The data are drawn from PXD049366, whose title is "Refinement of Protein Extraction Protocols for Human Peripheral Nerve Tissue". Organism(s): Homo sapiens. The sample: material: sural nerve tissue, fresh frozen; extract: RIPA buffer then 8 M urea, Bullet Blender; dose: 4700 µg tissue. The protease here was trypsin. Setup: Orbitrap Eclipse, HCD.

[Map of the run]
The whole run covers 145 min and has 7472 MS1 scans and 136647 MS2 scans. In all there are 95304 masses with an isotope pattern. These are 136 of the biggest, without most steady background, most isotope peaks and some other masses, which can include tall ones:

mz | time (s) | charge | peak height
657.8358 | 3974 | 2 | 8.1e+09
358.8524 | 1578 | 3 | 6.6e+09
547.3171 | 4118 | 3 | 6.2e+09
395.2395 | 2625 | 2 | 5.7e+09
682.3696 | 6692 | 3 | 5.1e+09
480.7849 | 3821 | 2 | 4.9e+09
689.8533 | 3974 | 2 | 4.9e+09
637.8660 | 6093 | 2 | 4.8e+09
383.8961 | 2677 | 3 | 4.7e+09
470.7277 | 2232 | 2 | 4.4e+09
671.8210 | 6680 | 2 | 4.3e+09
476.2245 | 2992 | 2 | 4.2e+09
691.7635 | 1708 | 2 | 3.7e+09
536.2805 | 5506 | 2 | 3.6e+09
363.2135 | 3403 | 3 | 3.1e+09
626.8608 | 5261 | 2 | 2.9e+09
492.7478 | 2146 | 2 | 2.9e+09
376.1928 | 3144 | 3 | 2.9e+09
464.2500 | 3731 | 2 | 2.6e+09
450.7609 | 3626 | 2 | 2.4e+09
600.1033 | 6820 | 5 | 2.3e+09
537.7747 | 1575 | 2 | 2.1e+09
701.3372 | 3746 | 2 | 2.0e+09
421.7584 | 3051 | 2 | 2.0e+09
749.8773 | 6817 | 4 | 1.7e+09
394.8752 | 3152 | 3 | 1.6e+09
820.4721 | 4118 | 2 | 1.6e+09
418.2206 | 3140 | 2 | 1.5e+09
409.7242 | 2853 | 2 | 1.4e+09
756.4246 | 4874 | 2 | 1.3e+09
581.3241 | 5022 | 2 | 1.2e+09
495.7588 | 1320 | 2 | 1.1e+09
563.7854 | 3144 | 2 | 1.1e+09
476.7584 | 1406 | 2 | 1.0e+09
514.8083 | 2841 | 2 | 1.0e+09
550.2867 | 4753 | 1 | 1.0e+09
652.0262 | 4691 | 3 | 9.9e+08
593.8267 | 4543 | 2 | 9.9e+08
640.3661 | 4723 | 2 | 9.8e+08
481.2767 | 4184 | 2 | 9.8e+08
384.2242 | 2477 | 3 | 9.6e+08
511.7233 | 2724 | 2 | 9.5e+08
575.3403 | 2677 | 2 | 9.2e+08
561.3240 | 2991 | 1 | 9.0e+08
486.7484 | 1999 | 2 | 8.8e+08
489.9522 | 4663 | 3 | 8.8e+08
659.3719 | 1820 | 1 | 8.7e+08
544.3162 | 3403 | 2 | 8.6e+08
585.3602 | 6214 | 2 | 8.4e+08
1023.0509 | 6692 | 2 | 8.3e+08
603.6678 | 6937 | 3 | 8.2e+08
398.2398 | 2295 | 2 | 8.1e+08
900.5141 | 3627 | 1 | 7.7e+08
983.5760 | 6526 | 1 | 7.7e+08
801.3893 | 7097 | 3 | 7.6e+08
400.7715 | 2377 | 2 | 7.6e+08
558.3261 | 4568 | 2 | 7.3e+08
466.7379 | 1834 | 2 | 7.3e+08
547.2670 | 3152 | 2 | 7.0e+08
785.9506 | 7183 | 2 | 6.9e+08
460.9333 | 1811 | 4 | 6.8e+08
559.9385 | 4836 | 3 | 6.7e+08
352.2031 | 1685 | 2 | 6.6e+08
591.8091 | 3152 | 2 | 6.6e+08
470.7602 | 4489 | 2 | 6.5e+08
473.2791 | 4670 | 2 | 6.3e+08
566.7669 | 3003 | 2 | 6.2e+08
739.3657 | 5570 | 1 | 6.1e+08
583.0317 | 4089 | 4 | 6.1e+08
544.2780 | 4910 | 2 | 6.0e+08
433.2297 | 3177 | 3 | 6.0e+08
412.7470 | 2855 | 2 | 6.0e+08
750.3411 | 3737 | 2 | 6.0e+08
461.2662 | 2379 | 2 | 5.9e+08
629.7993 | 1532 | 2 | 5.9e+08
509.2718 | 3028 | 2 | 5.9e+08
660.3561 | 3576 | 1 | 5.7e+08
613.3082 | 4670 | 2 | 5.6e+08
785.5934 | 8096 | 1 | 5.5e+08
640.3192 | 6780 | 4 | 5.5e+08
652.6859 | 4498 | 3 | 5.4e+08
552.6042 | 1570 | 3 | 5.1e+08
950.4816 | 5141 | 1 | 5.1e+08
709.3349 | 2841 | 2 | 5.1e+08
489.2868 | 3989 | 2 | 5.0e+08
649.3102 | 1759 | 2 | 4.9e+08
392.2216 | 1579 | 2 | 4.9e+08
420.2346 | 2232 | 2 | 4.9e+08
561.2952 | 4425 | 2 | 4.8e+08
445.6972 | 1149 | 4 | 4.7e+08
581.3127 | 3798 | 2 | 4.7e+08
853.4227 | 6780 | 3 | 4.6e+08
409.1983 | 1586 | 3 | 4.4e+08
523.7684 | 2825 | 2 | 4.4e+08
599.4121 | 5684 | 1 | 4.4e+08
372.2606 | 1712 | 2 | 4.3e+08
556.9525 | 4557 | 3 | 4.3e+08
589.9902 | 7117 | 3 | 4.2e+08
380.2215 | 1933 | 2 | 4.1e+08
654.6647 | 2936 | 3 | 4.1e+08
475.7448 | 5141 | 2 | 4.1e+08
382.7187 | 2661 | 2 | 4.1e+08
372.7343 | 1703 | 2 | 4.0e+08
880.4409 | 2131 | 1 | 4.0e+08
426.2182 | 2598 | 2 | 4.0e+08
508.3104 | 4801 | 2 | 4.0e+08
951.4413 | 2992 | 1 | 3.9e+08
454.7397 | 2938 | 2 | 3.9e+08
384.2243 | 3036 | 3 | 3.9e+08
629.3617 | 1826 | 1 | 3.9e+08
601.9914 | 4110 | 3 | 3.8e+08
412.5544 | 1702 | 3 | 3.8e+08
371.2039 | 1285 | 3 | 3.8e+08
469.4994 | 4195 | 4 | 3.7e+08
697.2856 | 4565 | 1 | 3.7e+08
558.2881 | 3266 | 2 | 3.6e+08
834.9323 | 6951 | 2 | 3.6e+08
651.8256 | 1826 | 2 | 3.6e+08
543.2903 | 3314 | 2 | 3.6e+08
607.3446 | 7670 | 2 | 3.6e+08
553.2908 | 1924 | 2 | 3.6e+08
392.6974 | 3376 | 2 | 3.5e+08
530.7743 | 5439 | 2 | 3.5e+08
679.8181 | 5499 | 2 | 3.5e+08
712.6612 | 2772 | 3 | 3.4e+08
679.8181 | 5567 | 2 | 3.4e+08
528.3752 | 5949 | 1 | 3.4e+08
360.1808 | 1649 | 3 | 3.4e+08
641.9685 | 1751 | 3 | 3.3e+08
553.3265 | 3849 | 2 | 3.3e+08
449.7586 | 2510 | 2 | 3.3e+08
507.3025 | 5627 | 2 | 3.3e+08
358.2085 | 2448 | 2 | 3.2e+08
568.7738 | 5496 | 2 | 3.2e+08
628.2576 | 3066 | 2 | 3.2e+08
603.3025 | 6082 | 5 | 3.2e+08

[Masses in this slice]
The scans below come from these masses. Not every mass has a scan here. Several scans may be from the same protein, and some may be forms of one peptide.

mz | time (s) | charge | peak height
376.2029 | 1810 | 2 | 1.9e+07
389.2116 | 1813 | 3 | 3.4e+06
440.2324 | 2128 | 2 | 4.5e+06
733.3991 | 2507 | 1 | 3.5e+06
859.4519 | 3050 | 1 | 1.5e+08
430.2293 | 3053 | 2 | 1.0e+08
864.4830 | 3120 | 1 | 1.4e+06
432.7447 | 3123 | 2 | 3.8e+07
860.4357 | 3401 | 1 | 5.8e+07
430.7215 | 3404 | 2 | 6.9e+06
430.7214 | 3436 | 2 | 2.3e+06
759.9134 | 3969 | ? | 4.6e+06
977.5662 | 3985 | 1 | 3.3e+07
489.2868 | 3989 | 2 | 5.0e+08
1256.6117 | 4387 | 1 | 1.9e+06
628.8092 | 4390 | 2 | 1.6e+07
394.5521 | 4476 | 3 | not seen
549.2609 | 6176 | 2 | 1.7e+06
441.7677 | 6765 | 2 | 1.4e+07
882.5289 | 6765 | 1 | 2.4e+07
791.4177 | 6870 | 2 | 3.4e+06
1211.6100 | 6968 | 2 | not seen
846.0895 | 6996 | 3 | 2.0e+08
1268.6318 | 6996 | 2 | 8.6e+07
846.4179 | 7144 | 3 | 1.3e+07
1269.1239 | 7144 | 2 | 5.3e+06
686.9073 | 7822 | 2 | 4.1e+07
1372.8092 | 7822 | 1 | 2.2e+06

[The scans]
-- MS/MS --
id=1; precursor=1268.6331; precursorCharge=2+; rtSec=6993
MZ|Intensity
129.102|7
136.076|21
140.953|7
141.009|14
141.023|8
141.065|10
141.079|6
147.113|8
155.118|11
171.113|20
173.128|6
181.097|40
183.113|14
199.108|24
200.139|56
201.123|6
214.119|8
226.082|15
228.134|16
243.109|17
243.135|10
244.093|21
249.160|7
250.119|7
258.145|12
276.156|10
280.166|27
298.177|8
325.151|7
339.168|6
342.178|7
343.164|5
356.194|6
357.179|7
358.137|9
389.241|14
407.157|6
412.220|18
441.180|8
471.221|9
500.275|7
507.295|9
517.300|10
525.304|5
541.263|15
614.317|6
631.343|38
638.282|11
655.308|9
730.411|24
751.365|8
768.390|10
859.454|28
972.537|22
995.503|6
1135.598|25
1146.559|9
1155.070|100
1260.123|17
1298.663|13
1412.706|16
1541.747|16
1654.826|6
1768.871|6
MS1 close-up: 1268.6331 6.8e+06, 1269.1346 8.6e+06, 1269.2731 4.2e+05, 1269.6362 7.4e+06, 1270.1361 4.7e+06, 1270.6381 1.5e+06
Leading candidate: NIPTVNENLENYYLEVNQLEK, probability 99%
Protein: Lumican (LUM, P51884)
Fragment matches:
129.102  y(1)-H2O
136.076  imm(Y)
147.113  y(1)
171.113  int. PT-CO
173.128  int. TV-CO
181.097  int. PT-H2O
183.113  int. TV-H2O
199.108  int. PT
200.139  a(2)
201.123  int. TV
214.119  int. VN
226.082  int. NE-H2O
228.134  b(2)
243.109  int. NQ
243.135  int. LE
244.093  int. NE
258.145  y(2)-H2O
276.156  y(2)
280.166  int. PTV-H2O
298.177  int. PTV
325.151  int. VNE-H2O
339.168  int. ENL-H2O
342.178  int. VNQ
343.164  int. VNE
356.194  int. NQL
357.179  int. ENL
358.137  int. NEN
389.241  y(3)
407.157  int. ENY
412.220  int. PTVN
441.180  int. NYY
471.221  int. NENL
500.275  y(4)-NH3
507.295  b(5)-H2O
517.300  y(4)
525.304  b(5)
541.263  int. PTVNE
614.317  y(5)-NH3
631.343  y(5)
655.308  int. PTVNEN
730.411  y(6)
751.365  b(7)-NH3
768.390  b(7)
859.454  y(7)
972.537  y(8)
1135.598  y(9)
1146.559  y(19)-NH3^2
1155.070  y(19)^2
1260.123  p-NH3^2
1298.663  y(10)
1412.706  y(11)
1541.747  y(12)
1654.826  y(13)
1768.871  y(14)

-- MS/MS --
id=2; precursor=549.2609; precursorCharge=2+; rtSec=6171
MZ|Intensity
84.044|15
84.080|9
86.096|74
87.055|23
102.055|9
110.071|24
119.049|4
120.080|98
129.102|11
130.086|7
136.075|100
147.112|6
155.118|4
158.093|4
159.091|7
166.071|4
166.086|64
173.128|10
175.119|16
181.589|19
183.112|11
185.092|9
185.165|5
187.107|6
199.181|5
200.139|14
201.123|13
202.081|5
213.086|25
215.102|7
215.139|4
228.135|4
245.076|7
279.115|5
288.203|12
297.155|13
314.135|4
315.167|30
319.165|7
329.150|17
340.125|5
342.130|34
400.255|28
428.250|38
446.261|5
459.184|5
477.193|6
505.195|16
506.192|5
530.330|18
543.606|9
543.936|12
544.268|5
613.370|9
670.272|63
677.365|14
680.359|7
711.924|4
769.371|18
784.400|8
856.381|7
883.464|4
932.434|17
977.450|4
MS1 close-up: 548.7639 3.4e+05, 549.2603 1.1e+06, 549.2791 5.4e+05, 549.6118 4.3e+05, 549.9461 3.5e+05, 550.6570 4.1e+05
Leading candidate: ISNIPDEYF, probability 95%
Protein: Lumican (LUM, P51884)
Fragment matches:
84.044  imm(E-H2O)
86.096  imm(L/I)
87.055  imm(N)
102.055  imm(E)
120.080  imm(F)
136.075  imm(Y)
166.086  y(1)
173.128  a(2)
183.112  b(2)-H2O
185.092  int. PD-CO
200.139  int. NI-CO
201.123  b(2)
202.081  int. SN
213.086  int. PD
228.135  int. NI
245.076  int. DE
297.155  b(3)-H2O
315.167  b(3)
329.150  y(2)
342.130  int. PDE
400.255  a(4)
428.250  b(4)
505.195  int. PDEY
670.272  y(5)
769.371  b(7)
932.434  b(8)

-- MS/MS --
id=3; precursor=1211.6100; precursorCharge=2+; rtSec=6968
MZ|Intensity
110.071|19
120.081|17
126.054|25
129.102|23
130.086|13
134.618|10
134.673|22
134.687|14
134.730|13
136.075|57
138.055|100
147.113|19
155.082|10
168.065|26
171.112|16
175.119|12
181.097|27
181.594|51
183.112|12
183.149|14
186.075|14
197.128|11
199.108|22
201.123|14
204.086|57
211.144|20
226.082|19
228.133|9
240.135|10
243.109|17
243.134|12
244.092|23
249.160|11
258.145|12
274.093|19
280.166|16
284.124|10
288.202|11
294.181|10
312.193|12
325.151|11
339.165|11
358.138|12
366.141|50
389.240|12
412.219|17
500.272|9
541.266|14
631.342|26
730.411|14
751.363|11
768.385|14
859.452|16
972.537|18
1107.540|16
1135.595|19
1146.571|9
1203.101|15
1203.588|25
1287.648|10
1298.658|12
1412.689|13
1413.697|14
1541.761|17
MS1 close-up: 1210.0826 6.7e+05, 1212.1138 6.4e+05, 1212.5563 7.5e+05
Compared with scan 1, the neutral mass is about 114.05 Da lighter. Recurring here: scan 1's y(5), y(6), y(7), y(8), y(9), y(10), y(11) and y(12).
Leading candidate: IPTVNENLENYYLEVNQLEK, probability 99%
Protein: Lumican (LUM, P51884)
Fragment matches:
129.102  y(1)-H2O
130.086  y(1)-NH3
136.075  imm(Y)
147.113  y(1)
183.149  a(2)
211.144  b(2)
258.145  y(2)-H2O
294.181  b(3)-H2O
312.193  b(3)
358.138  int. NEN
389.240  y(3)
412.219  int. PTVN
500.272  y(4)-NH3
631.342  y(5)
730.411  y(6)
751.363  b(7)-NH3
768.385  b(7)
859.452  y(7)
972.537  y(8)
1107.540  b(10)-NH3
1135.595  y(9)
1146.571  y(19)-NH3^2
1203.101  p-NH3^2
1298.658  y(10)
1412.689  y(11)
1413.697  y(11) isotope
1541.761  y(12)

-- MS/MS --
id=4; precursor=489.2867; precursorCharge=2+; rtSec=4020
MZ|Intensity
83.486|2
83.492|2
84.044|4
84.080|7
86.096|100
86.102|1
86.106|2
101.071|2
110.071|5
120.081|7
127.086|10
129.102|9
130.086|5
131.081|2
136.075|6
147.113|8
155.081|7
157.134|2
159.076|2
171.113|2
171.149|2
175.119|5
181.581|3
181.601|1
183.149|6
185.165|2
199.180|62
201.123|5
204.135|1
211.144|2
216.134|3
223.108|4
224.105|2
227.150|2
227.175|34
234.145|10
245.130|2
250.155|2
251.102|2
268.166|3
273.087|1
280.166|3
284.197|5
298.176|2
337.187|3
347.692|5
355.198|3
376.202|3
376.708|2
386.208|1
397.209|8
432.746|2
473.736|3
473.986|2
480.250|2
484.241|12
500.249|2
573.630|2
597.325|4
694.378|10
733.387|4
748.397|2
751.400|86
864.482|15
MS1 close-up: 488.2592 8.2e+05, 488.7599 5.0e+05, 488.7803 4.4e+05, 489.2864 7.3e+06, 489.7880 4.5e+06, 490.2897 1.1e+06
Leading candidate: ILGPLSYSK, probability 99%
Protein: Lumican (LUM, P51884)
Fragment matches:
84.080  imm(K-NH3)
86.096  imm(L/I)
127.086  int. GP-CO
129.102  y(1)-H2O
130.086  y(1)-NH3
136.075  imm(Y)
147.113  y(1)
155.081  int. GP
171.113  int. LG
183.149  int. PL-CO
199.180  a(2)
201.123  int. LS
211.144  int. PL
216.134  y(2)-H2O
223.108  int. SY-CO
227.175  b(2)
234.145  y(2)
251.102  int. SY
268.166  int. LGP
280.166  int. PLS-H2O
284.197  b(3)
298.176  int. PLS
347.692  y(6)^2
355.198  int. GPLS
376.202  y(7)^2
397.209  y(3)
432.746  y(8)^2
484.241  y(4)
597.325  y(5)
694.378  y(6)
733.387  y(7)-H2O
751.400  y(7)
864.482  y(8)

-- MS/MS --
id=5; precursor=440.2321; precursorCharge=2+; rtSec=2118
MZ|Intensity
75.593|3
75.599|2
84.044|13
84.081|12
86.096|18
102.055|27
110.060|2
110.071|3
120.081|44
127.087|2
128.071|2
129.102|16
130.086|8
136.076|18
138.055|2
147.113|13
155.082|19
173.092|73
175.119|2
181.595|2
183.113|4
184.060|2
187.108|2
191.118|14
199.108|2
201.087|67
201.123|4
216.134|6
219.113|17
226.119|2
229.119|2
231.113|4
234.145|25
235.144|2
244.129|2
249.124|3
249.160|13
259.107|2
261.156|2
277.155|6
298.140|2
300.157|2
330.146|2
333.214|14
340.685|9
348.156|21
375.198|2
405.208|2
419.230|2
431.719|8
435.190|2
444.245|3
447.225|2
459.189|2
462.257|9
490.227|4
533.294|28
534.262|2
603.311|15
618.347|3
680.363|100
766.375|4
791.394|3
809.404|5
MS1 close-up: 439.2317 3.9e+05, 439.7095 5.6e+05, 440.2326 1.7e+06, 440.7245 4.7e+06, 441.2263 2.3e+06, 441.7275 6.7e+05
Leading candidate: LYLDNNK, probability 95%
Protein: Lumican (LUM, P51884)
Fragment matches:
84.081  imm(K-NH3)
86.096  imm(L/I)
129.102  y(1)-H2O
130.086  y(1)-NH3
136.076  imm(Y)
147.113  y(1)
244.129  y(2)-NH3
249.160  a(2)
261.156  y(2)
277.155  b(2)
375.198  y(3)
431.719  p-NH3^2
490.227  y(4)
603.311  y(5)
766.375  y(6)

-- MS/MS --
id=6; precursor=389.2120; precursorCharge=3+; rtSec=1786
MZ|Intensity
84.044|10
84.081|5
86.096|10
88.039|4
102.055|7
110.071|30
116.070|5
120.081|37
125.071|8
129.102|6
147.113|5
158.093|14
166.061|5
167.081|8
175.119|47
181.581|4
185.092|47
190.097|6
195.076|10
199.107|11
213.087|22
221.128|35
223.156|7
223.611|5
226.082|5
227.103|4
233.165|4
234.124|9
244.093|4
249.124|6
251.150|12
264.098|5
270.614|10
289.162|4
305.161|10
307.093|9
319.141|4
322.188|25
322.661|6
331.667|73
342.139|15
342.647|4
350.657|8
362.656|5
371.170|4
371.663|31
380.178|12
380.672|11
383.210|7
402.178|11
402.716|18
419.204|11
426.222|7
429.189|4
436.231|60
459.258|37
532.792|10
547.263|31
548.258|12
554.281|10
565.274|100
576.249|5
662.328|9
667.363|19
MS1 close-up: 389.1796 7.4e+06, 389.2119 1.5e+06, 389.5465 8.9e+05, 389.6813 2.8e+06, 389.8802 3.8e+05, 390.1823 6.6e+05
Leading candidate: TFIHLQHNR, probability 99%
Protein: Lumican (LUM, P51884)
Fragment matches:
84.044  imm(Q-NH3)
86.096  imm(L/I)
110.071  imm(H)
120.081  imm(F)
158.093  y(1)-NH3
175.119  y(1)
221.128  a(2)
249.124  b(2)
289.162  y(2)
383.210  p-H2O^3
402.716  y(6)^2
426.222  y(3)
459.258  y(7)^2
532.792  y(8)^2
554.281  y(4)
667.363  y(5)

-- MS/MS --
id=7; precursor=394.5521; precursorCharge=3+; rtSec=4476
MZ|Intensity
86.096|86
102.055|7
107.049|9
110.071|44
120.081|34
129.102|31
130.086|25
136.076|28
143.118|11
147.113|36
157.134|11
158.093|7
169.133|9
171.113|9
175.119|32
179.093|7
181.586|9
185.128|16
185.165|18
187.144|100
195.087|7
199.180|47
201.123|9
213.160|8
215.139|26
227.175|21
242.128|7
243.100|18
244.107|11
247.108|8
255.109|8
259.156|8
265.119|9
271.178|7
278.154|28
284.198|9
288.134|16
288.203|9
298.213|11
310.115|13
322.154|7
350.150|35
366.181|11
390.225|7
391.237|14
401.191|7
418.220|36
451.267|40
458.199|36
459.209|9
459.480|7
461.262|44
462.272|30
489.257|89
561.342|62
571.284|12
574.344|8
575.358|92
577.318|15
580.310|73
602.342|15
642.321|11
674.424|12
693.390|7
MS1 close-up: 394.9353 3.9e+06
Leading candidate: RFNALQ[Deamidated]YLR, probability 99%
Protein: Lumican (LUM, P51884)
Fragment matches:
86.096  imm(L/I)
120.081  imm(F)
136.076  imm(Y)
158.093  y(1)-NH3
175.119  y(1)
271.178  y(2)-NH3
288.203  y(2)
390.225  a(3)
401.191  b(3)-NH3
418.220  b(3)
451.267  y(3)
461.262  a(4)
489.257  b(4)
574.344  a(5)
580.310  y(4)
602.342  b(5)
693.390  y(5)

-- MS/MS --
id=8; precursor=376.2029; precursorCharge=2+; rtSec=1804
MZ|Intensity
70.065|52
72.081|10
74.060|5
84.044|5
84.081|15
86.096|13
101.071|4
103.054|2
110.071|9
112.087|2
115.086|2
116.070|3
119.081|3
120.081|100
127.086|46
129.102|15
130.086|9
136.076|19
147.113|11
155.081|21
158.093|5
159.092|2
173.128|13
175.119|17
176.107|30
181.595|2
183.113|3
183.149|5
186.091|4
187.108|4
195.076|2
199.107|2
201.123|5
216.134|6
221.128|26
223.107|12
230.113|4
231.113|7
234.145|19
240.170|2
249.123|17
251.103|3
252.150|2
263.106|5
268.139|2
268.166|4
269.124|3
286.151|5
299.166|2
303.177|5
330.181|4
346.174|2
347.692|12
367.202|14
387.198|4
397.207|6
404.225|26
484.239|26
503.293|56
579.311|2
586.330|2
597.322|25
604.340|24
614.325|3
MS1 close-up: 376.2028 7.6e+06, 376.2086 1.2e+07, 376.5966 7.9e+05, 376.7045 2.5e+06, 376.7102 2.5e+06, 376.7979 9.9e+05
Compared with scan 4, the neutral mass is about 226.17 Da lighter. Recurring here: scan 4's y(1), y(2), y(3), y(4), y(5) and y(6)^2.
Leading candidate: GPLSYSK, probability 99%
Protein: Lumican (LUM, P51884)
Fragment matches:
70.065  imm(P)
84.081  imm(K-NH3)
86.096  imm(L/I)
127.086  a(2)
129.102  y(1)-H2O
130.086  y(1)-NH3
136.076  imm(Y)
147.113  y(1)
155.081  b(2)
216.134  y(2)-H2O
234.145  y(2)
240.170  a(3)
268.166  b(3)
299.166  y(5)^2
347.692  y(6)^2
397.207  y(3)
484.239  y(4)
579.311  y(5)-H2O
597.322  y(5)

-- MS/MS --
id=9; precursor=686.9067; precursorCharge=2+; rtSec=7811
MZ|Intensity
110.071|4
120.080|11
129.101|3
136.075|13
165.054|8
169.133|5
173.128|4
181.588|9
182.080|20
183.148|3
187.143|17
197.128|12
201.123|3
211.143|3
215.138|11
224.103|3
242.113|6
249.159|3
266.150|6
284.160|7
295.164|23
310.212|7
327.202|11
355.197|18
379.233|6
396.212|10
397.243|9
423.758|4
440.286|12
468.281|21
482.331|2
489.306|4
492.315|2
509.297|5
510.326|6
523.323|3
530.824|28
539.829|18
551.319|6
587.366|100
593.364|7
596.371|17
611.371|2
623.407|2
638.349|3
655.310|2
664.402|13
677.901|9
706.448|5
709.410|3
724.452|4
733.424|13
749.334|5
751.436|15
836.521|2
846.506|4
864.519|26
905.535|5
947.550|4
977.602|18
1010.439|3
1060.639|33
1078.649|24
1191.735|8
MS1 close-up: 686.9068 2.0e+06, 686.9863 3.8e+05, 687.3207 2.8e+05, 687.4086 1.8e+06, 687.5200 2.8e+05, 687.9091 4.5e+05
Leading candidate: LPSGLPVSLLTLY, probability 98%
Protein: Lumican (LUM, P51884)
Fragment matches:
136.075  imm(Y)
169.133  int. PV-CO
173.128  int. SL-CO
182.080  y(1)
183.148  a(2)
187.143  int. LT-CO
197.128  int. PV
201.123  int. SL
211.143  b(2)
215.138  int. LT
224.103  int. PSG-H2O
242.113  int. PSG
266.150  int. PVS-H2O
284.160  int. PVS
295.164  y(2)
310.212  int. LPV
327.202  a(4)
355.197  b(4)
396.212  y(3)
397.243  int. LPVS
440.286  a(5)
468.281  b(5)
509.297  y(4)
510.326  int. PVSLL
551.319  int. PSGLPV
611.371  int. PVSLLT
664.402  b(7)
677.901  p-H2O^2
709.410  y(6)
733.424  b(8)-H2O
751.436  b(8)
836.521  a(9)
846.506  b(9)-H2O
864.519  b(9)
905.535  y(8)
977.602  b(10)
1060.639  b(11)-H2O
1078.649  b(11)
1191.735  b(12)

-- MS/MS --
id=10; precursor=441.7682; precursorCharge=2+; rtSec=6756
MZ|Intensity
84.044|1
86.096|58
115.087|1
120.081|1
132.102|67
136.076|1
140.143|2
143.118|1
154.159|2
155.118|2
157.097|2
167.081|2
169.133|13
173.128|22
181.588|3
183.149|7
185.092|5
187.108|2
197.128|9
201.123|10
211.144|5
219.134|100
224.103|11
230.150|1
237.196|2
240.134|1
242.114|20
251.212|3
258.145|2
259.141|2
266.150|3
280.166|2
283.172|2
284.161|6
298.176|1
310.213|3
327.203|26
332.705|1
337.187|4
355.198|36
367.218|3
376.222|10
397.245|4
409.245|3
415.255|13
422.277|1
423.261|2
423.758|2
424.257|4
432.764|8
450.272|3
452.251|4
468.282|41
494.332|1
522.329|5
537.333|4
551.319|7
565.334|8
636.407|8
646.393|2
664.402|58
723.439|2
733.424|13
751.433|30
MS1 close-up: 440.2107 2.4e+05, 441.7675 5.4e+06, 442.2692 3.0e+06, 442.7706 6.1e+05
Relative to scan 9, the neutral mass is about 490.28 Da lighter. The peaks in common include scan 9's b(2), b(4), b(5), b(7) and b(8). Moved by the same mass: that scan's y(6) to 219.134 (y(2) here), y(8) to 415.255 (y(4) here).
Leading candidate: LPSGLPVSL, probability 95%
Protein: Lumican (LUM, P51884)
Fragment matches:
86.096  imm(L/I)
132.102  y(1)
157.097  int. PS-CO
167.081  int. PS-H2O
169.133  int. PV-CO
183.149  a(2)
185.092  int. PS
187.108  int. VS
197.128  int. PV
201.123  y(2)-H2O
211.144  b(2)
219.134  y(2)
224.103  int. PSG-H2O
240.134  int. SGL-H2O
242.114  int. PSG
258.145  int. SGL
266.150  int. PVS-H2O
280.166  b(3)-H2O
284.161  int. PVS
298.176  b(3)
310.213  int. LPV
327.203  a(4)
337.187  b(4)-H2O
355.198  b(4)
397.245  y(4)-H2O
415.255  y(4)
432.764  p-H2O^2
450.272  b(5)-H2O
452.251  int. PSGLP
468.282  b(5)
551.319  int. PSGLPV
565.334  b(6)
636.407  a(7)
646.393  b(7)-H2O
664.402  b(7)
723.439  a(8)
733.424  b(8)-H2O
751.433  b(8)

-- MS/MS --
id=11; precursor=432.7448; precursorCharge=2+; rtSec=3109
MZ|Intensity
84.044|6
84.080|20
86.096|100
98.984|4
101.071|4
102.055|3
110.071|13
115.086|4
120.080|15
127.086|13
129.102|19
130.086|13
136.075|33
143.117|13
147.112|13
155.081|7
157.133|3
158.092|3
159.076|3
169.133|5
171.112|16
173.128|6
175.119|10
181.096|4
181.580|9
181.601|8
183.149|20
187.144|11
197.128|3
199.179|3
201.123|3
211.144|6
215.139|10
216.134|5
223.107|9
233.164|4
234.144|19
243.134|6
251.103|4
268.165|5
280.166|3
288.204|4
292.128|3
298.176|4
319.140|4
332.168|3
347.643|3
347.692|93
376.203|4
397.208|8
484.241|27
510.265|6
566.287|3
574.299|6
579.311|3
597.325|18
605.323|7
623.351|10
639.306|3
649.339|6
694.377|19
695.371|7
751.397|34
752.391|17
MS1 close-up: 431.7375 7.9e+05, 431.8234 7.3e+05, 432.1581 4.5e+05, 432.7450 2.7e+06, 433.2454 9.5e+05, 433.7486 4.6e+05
Compared with scan 4, this peptide measures about 113.08 Da lighter. Recurring here: scan 4's y(2), y(3), y(4), y(5), y(6), y(6)^2, y(7) and y(7)^2. Moved by the same mass: that scan's b(3) to 171.112 (b(2) here).
Leading candidate: LGPLSYSK, probability 99%
Protein: Lumican (LUM, P51884)
Fragment matches:
84.080  imm(K-NH3)
86.096  imm(L/I)
127.086  int. GP-CO
129.102  y(1)-H2O
130.086  y(1)-NH3
136.075  imm(Y)
143.117  a(2)
147.112  y(1)
155.081  int. GP
171.112  b(2)
173.128  int. LS-CO
183.149  int. PL-CO
201.123  int. LS
211.144  int. PL
216.134  y(2)-H2O
223.107  int. SY-CO
234.144  y(2)
251.103  int. SY
268.165  b(3)
280.166  int. PLS-H2O
298.176  int. PLS
347.692  y(6)^2
376.203  y(7)^2
397.208  y(3)
484.241  y(4)
579.311  y(5)-H2O
597.325  y(5)
694.377  y(6)
751.397  y(7)

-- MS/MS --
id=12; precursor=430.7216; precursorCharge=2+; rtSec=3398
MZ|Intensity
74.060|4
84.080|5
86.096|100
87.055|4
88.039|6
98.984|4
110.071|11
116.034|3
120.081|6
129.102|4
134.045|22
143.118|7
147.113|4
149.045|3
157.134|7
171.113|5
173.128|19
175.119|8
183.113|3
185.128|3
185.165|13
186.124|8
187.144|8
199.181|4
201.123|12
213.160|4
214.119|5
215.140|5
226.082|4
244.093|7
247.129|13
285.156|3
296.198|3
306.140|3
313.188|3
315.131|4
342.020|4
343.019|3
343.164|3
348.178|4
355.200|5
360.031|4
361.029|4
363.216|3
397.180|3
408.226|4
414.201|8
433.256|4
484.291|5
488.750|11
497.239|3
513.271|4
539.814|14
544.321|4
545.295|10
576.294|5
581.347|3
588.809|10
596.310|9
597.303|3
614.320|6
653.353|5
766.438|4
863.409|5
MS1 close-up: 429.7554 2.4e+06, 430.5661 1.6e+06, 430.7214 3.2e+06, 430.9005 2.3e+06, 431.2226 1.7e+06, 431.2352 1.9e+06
Leading candidate: VANEVTLN[Deamidated], probability 99%
Protein: Lumican (LUM, P51884)
Fragment matches:
74.060  imm(T)
86.096  imm(L/I)
87.055  imm(N)
116.034  y(1)-H2O
134.045  y(1)
143.118  a(2)
171.113  b(2)
247.129  y(2)
285.156  b(3)
315.131  int. ANE
343.164  int. NEV
348.178  y(3)
414.201  b(4)
513.271  b(5)
576.294  y(5)
596.310  b(6)-H2O
614.320  b(6)

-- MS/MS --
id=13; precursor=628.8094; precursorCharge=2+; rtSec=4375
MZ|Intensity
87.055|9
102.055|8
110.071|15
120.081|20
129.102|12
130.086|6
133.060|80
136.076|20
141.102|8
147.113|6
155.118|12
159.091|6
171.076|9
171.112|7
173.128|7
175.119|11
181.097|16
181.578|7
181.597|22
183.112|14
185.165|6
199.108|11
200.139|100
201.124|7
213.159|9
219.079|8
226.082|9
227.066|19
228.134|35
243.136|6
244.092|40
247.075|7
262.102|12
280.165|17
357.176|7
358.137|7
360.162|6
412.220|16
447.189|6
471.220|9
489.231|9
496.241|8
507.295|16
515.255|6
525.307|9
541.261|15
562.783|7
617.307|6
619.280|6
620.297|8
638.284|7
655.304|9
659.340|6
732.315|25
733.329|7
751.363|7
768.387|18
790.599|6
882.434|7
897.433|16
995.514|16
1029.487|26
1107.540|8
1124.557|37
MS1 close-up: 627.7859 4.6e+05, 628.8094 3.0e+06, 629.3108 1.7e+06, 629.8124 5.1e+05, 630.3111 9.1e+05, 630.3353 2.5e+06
Compared with scan 1, the neutral mass is about 1279.65 Da lighter. The peaks in common include scan 1's b(2), b(5) and b(7). Shifted by that mass: that scan's y(11) to 133.060 (y(1) here), y(12) to 262.102 (y(2) here), y(14) to 489.231 (y(4) here).
Leading candidate: NIPTVNENLEN, probability 99%
Protein: Lumican (LUM, P51884)
Fragment matches:
87.055  a(1)
102.055  imm(E)
133.060  y(1)
171.112  int. PT-CO
173.128  int. TV-CO
181.097  int. PT-H2O
183.112  int. TV-H2O
199.108  int. PT
200.139  a(2)
201.124  int. TV
228.134  b(2)
243.136  int. LE
244.092  y(2)-H2O
262.102  y(2)
357.176  y(3)-H2O
358.137  int. NEN
412.220  int. PTVN
471.220  y(4)-H2O
489.231  y(4)
507.295  b(5)-H2O
525.307  b(5)
541.261  int. PTVNE
620.297  p-NH3^2
655.304  int. PTVNEN
732.315  y(6)
751.363  b(7)-NH3
768.387  b(7)
882.434  b(8)
995.514  b(9)
1029.487  y(9)
1107.540  b(10)-NH3
1124.557  b(10)

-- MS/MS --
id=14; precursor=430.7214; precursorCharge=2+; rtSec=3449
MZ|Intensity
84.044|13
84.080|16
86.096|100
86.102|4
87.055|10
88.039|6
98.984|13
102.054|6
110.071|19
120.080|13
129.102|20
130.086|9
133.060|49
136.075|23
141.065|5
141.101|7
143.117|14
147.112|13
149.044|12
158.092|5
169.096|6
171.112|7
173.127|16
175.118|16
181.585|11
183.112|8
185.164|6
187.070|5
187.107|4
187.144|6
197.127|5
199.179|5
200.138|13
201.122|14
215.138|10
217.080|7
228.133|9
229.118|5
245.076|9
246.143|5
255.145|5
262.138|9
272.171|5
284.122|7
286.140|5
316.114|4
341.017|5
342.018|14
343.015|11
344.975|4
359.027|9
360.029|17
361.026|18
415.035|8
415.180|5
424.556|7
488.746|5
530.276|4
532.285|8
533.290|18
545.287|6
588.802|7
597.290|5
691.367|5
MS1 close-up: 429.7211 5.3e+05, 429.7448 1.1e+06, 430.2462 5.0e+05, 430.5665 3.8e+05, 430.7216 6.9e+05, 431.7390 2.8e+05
Leading candidate: VAN[Deamidated]EVTLN, probability 70%
Protein: Lumican (LUM, P51884), if the peptide is right
Fragment matches:
84.044  imm(E-H2O)
86.096  imm(L/I)
87.055  imm(N)
102.054  imm(E)
133.060  y(1)
143.117  a(2)
171.112  b(2)
228.133  y(2)-H2O
229.118  y(2)-NH3
246.143  y(2)
286.140  b(3)
316.114  int. AN[Deamidated]E
415.180  b(4)
597.290  b(6)-H2O

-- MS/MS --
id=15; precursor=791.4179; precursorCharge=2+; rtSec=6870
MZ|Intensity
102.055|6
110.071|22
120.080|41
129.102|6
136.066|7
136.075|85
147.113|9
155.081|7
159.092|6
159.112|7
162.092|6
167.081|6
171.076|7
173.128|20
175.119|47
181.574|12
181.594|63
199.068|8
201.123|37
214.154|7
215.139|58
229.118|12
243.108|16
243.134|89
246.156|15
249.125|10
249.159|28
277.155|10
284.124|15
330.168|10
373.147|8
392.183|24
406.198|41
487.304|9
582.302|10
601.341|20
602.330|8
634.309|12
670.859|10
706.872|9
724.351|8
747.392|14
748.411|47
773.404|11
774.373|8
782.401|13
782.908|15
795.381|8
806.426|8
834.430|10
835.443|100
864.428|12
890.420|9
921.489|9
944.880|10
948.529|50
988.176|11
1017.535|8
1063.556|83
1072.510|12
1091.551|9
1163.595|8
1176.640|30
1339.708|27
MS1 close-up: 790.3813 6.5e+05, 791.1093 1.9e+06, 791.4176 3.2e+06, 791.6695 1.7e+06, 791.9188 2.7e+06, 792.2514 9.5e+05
Leading candidate: LEYLDLSFNQIAR, probability 99%
Protein: Lumican (LUM, P51884)
Fragment matches:
102.055  imm(E)
120.080  imm(F)
136.075  imm(Y)
173.128  int. LS-CO
175.119  y(1)
201.123  int. LS
215.139  a(2)
229.118  int. LD
243.108  int. NQ
243.134  b(2)
246.156  y(2)
249.159  int. YL-CO
277.155  int. YL
392.183  int. YLD
406.198  b(3)
487.304  y(4)
601.341  y(5)
634.309  b(5)
747.392  b(6)
748.411  y(6)
782.908  p-NH3^2
806.426  a(7)
834.430  b(7)
835.443  y(7)
948.529  y(8)
1063.556  y(9)
1176.640  y(10)
1339.708  y(11)

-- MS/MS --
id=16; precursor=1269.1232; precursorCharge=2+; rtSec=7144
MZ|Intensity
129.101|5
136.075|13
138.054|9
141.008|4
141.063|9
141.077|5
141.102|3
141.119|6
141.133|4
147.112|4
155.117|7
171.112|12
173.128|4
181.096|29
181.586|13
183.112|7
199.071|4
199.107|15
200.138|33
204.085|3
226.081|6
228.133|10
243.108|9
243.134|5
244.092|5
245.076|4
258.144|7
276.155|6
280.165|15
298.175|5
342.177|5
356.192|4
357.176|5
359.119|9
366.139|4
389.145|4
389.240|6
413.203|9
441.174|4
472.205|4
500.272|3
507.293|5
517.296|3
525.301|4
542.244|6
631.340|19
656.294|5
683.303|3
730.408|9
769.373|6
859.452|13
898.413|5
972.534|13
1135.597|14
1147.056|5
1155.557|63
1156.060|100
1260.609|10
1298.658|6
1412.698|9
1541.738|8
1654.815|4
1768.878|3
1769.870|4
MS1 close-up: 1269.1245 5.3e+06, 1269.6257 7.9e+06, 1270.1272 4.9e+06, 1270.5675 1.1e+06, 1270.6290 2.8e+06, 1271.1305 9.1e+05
Compared with scan 1, the neutral mass is about 0.98 Da heavier. The peaks in common include scan 1's y(7), y(8), y(9), y(10), y(11), y(12), y(13) and y(14). Shifted by that mass, divided by the ion's charge: that scan's b(7) to 769.373, y(19)^2 to 1155.557.
Leading candidate: NIPTVN[Deamidated]ENLENYYLEVNQLEK, probability 85%; else NIPTVNEN[Deamidated]LENYYLEVNQLEK, probability 10%
The fragments leave the site open.
Protein: Lumican (LUM, P51884)
Fragment matches, taking the likeliest candidate:
129.101  y(1)-H2O
136.075  imm(Y)
147.112  y(1)
171.112  int. PT-CO
181.096  int. PT-H2O
199.107  int. PT
200.138  a(2)
226.081  int. EN-H2O
228.133  b(2)
243.108  int. NQ
243.134  int. LE
244.092  int. EN
245.076  int. N[Deamidated]E
258.144  y(2)-H2O
276.155  y(2)
280.165  int. PTV-H2O
298.175  int. PTV
342.177  int. VNQ
356.192  int. NQL
357.176  int. ENL
359.119  int. N[Deamidated]EN
389.240  y(3)
413.203  int. PTVN[Deamidated]
441.174  int. NYY
472.205  int. N[Deamidated]ENL
500.272  y(4)-NH3
507.293  b(5)-H2O
517.296  y(4)
525.301  b(5)
542.244  int. PTVN[Deamidated]E
631.340  y(5)
730.408  y(6)
769.373  b(7)
859.452  y(7)
972.534  y(8)
1135.597  y(9)
1147.056  y(19)-NH3^2
1155.557  y(19)^2
1156.060  y(19)^2 isotope
1260.609  p-NH3^2
1298.658  y(10)
1412.698  y(11)
1541.738  y(12)
1654.815  y(13)
1768.878  y(14)
1769.870  y(14) isotope

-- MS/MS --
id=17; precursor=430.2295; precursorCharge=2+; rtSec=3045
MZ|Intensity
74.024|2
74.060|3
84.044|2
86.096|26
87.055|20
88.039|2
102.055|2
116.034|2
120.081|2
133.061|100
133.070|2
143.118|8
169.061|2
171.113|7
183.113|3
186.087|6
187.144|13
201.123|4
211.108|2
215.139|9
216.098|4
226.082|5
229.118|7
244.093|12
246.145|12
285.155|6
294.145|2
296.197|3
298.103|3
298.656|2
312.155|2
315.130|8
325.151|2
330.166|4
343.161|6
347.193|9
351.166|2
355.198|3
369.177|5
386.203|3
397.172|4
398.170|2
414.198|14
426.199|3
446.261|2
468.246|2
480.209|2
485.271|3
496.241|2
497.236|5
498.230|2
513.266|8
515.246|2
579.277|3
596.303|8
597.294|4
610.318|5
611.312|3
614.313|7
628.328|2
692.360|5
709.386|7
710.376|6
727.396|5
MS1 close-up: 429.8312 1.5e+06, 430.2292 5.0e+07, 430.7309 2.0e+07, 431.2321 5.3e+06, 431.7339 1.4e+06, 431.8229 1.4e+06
Against scan 12, the neutral mass is about 0.98 Da lighter. Shared peaks include that scan's b(2), b(3), b(4), b(5) and b(6). Moved by the same mass: that scan's y(1) to 133.061, y(2) to 246.145, y(3) to 347.193.
Leading candidate: VANEVTLN, probability 99%
Protein: Lumican (LUM, P51884)
Fragment matches:
74.060  imm(T)
84.044  imm(E-H2O)
86.096  imm(L/I)
87.055  imm(N)
102.055  imm(E)
116.034  y(1)-NH3
133.061  y(1)
143.118  a(2)
171.113  b(2)
183.113  int. VT-H2O
186.087  int. AN
187.144  int. TL-CO
201.123  int. VT
215.139  int. TL
216.098  int. NE-CO
226.082  int. NE-H2O
229.118  y(2)-NH3
244.093  int. NE
246.145  y(2)
285.155  b(3)
315.130  int. ANE
325.151  int. NEV-H2O
330.166  y(3)-NH3
343.161  int. NEV
347.193  y(3)
386.203  a(4)
397.172  b(4)-NH3
414.198  b(4)
446.261  y(4)
485.271  a(5)
496.241  b(5)-NH3
513.266  b(5)
596.303  b(6)-H2O
614.313  b(6)
709.386  b(7)-H2O
710.376  b(7)-NH3
727.396  b(7)

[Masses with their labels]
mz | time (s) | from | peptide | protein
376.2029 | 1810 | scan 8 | GPLSYSK | LUM
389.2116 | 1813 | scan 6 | TFIHLQHNR | LUM
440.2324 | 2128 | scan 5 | LYLDNNK | LUM
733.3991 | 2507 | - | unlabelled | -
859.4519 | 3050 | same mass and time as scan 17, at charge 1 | VANEVTLN | LUM
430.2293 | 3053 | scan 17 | VANEVTLN | LUM
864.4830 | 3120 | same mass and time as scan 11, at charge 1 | LGPLSYSK | LUM
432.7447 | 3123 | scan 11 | LGPLSYSK | LUM
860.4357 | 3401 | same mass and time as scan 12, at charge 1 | VANEVTLN[Deamidated] | LUM
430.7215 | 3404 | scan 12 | VANEVTLN[Deamidated] | LUM
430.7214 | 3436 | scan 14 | VAN[Deamidated]EVTLN (uncertain) | LUM, if the peptide is right
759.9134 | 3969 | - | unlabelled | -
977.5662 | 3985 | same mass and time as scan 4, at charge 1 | ILGPLSYSK | LUM
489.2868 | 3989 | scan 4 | ILGPLSYSK | LUM
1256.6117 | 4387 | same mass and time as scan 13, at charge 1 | NIPTVNENLEN | LUM
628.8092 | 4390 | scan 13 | NIPTVNENLEN | LUM
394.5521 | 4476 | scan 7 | RFNALQ[Deamidated]YLR | LUM
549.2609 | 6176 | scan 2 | ISNIPDEYF | LUM
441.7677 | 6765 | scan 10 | LPSGLPVSL | LUM
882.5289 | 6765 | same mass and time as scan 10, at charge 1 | LPSGLPVSL | LUM
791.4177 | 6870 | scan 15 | LEYLDLSFNQIAR | LUM
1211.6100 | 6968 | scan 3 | IPTVNENLENYYLEVNQLEK | LUM
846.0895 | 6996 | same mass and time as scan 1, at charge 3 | NIPTVNENLENYYLEVNQLEK | LUM
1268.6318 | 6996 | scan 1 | NIPTVNENLENYYLEVNQLEK | LUM
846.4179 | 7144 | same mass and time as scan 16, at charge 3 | NIPTVN[Deamidated]ENLENYYLEVNQLEK (site uncertain) | LUM
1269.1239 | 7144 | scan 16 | NIPTVN[Deamidated]ENLENYYLEVNQLEK (site uncertain) | LUM
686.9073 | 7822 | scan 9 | LPSGLPVSLLTLY | LUM
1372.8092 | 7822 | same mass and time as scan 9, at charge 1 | LPSGLPVSLLTLY | LUM

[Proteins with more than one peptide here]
- Scans 1, 2, 3, 4, 5, 6, 7, 8, 9, 10, 11, 12, 13, 15, 16 and 17: 14 peptides of Lumican (LUM, P51884). These scans cover residues 162-170, 186-225, 227-235, 268-288, 297-305 and 331-338 of its 338 residues. Scan 14 may belong here too.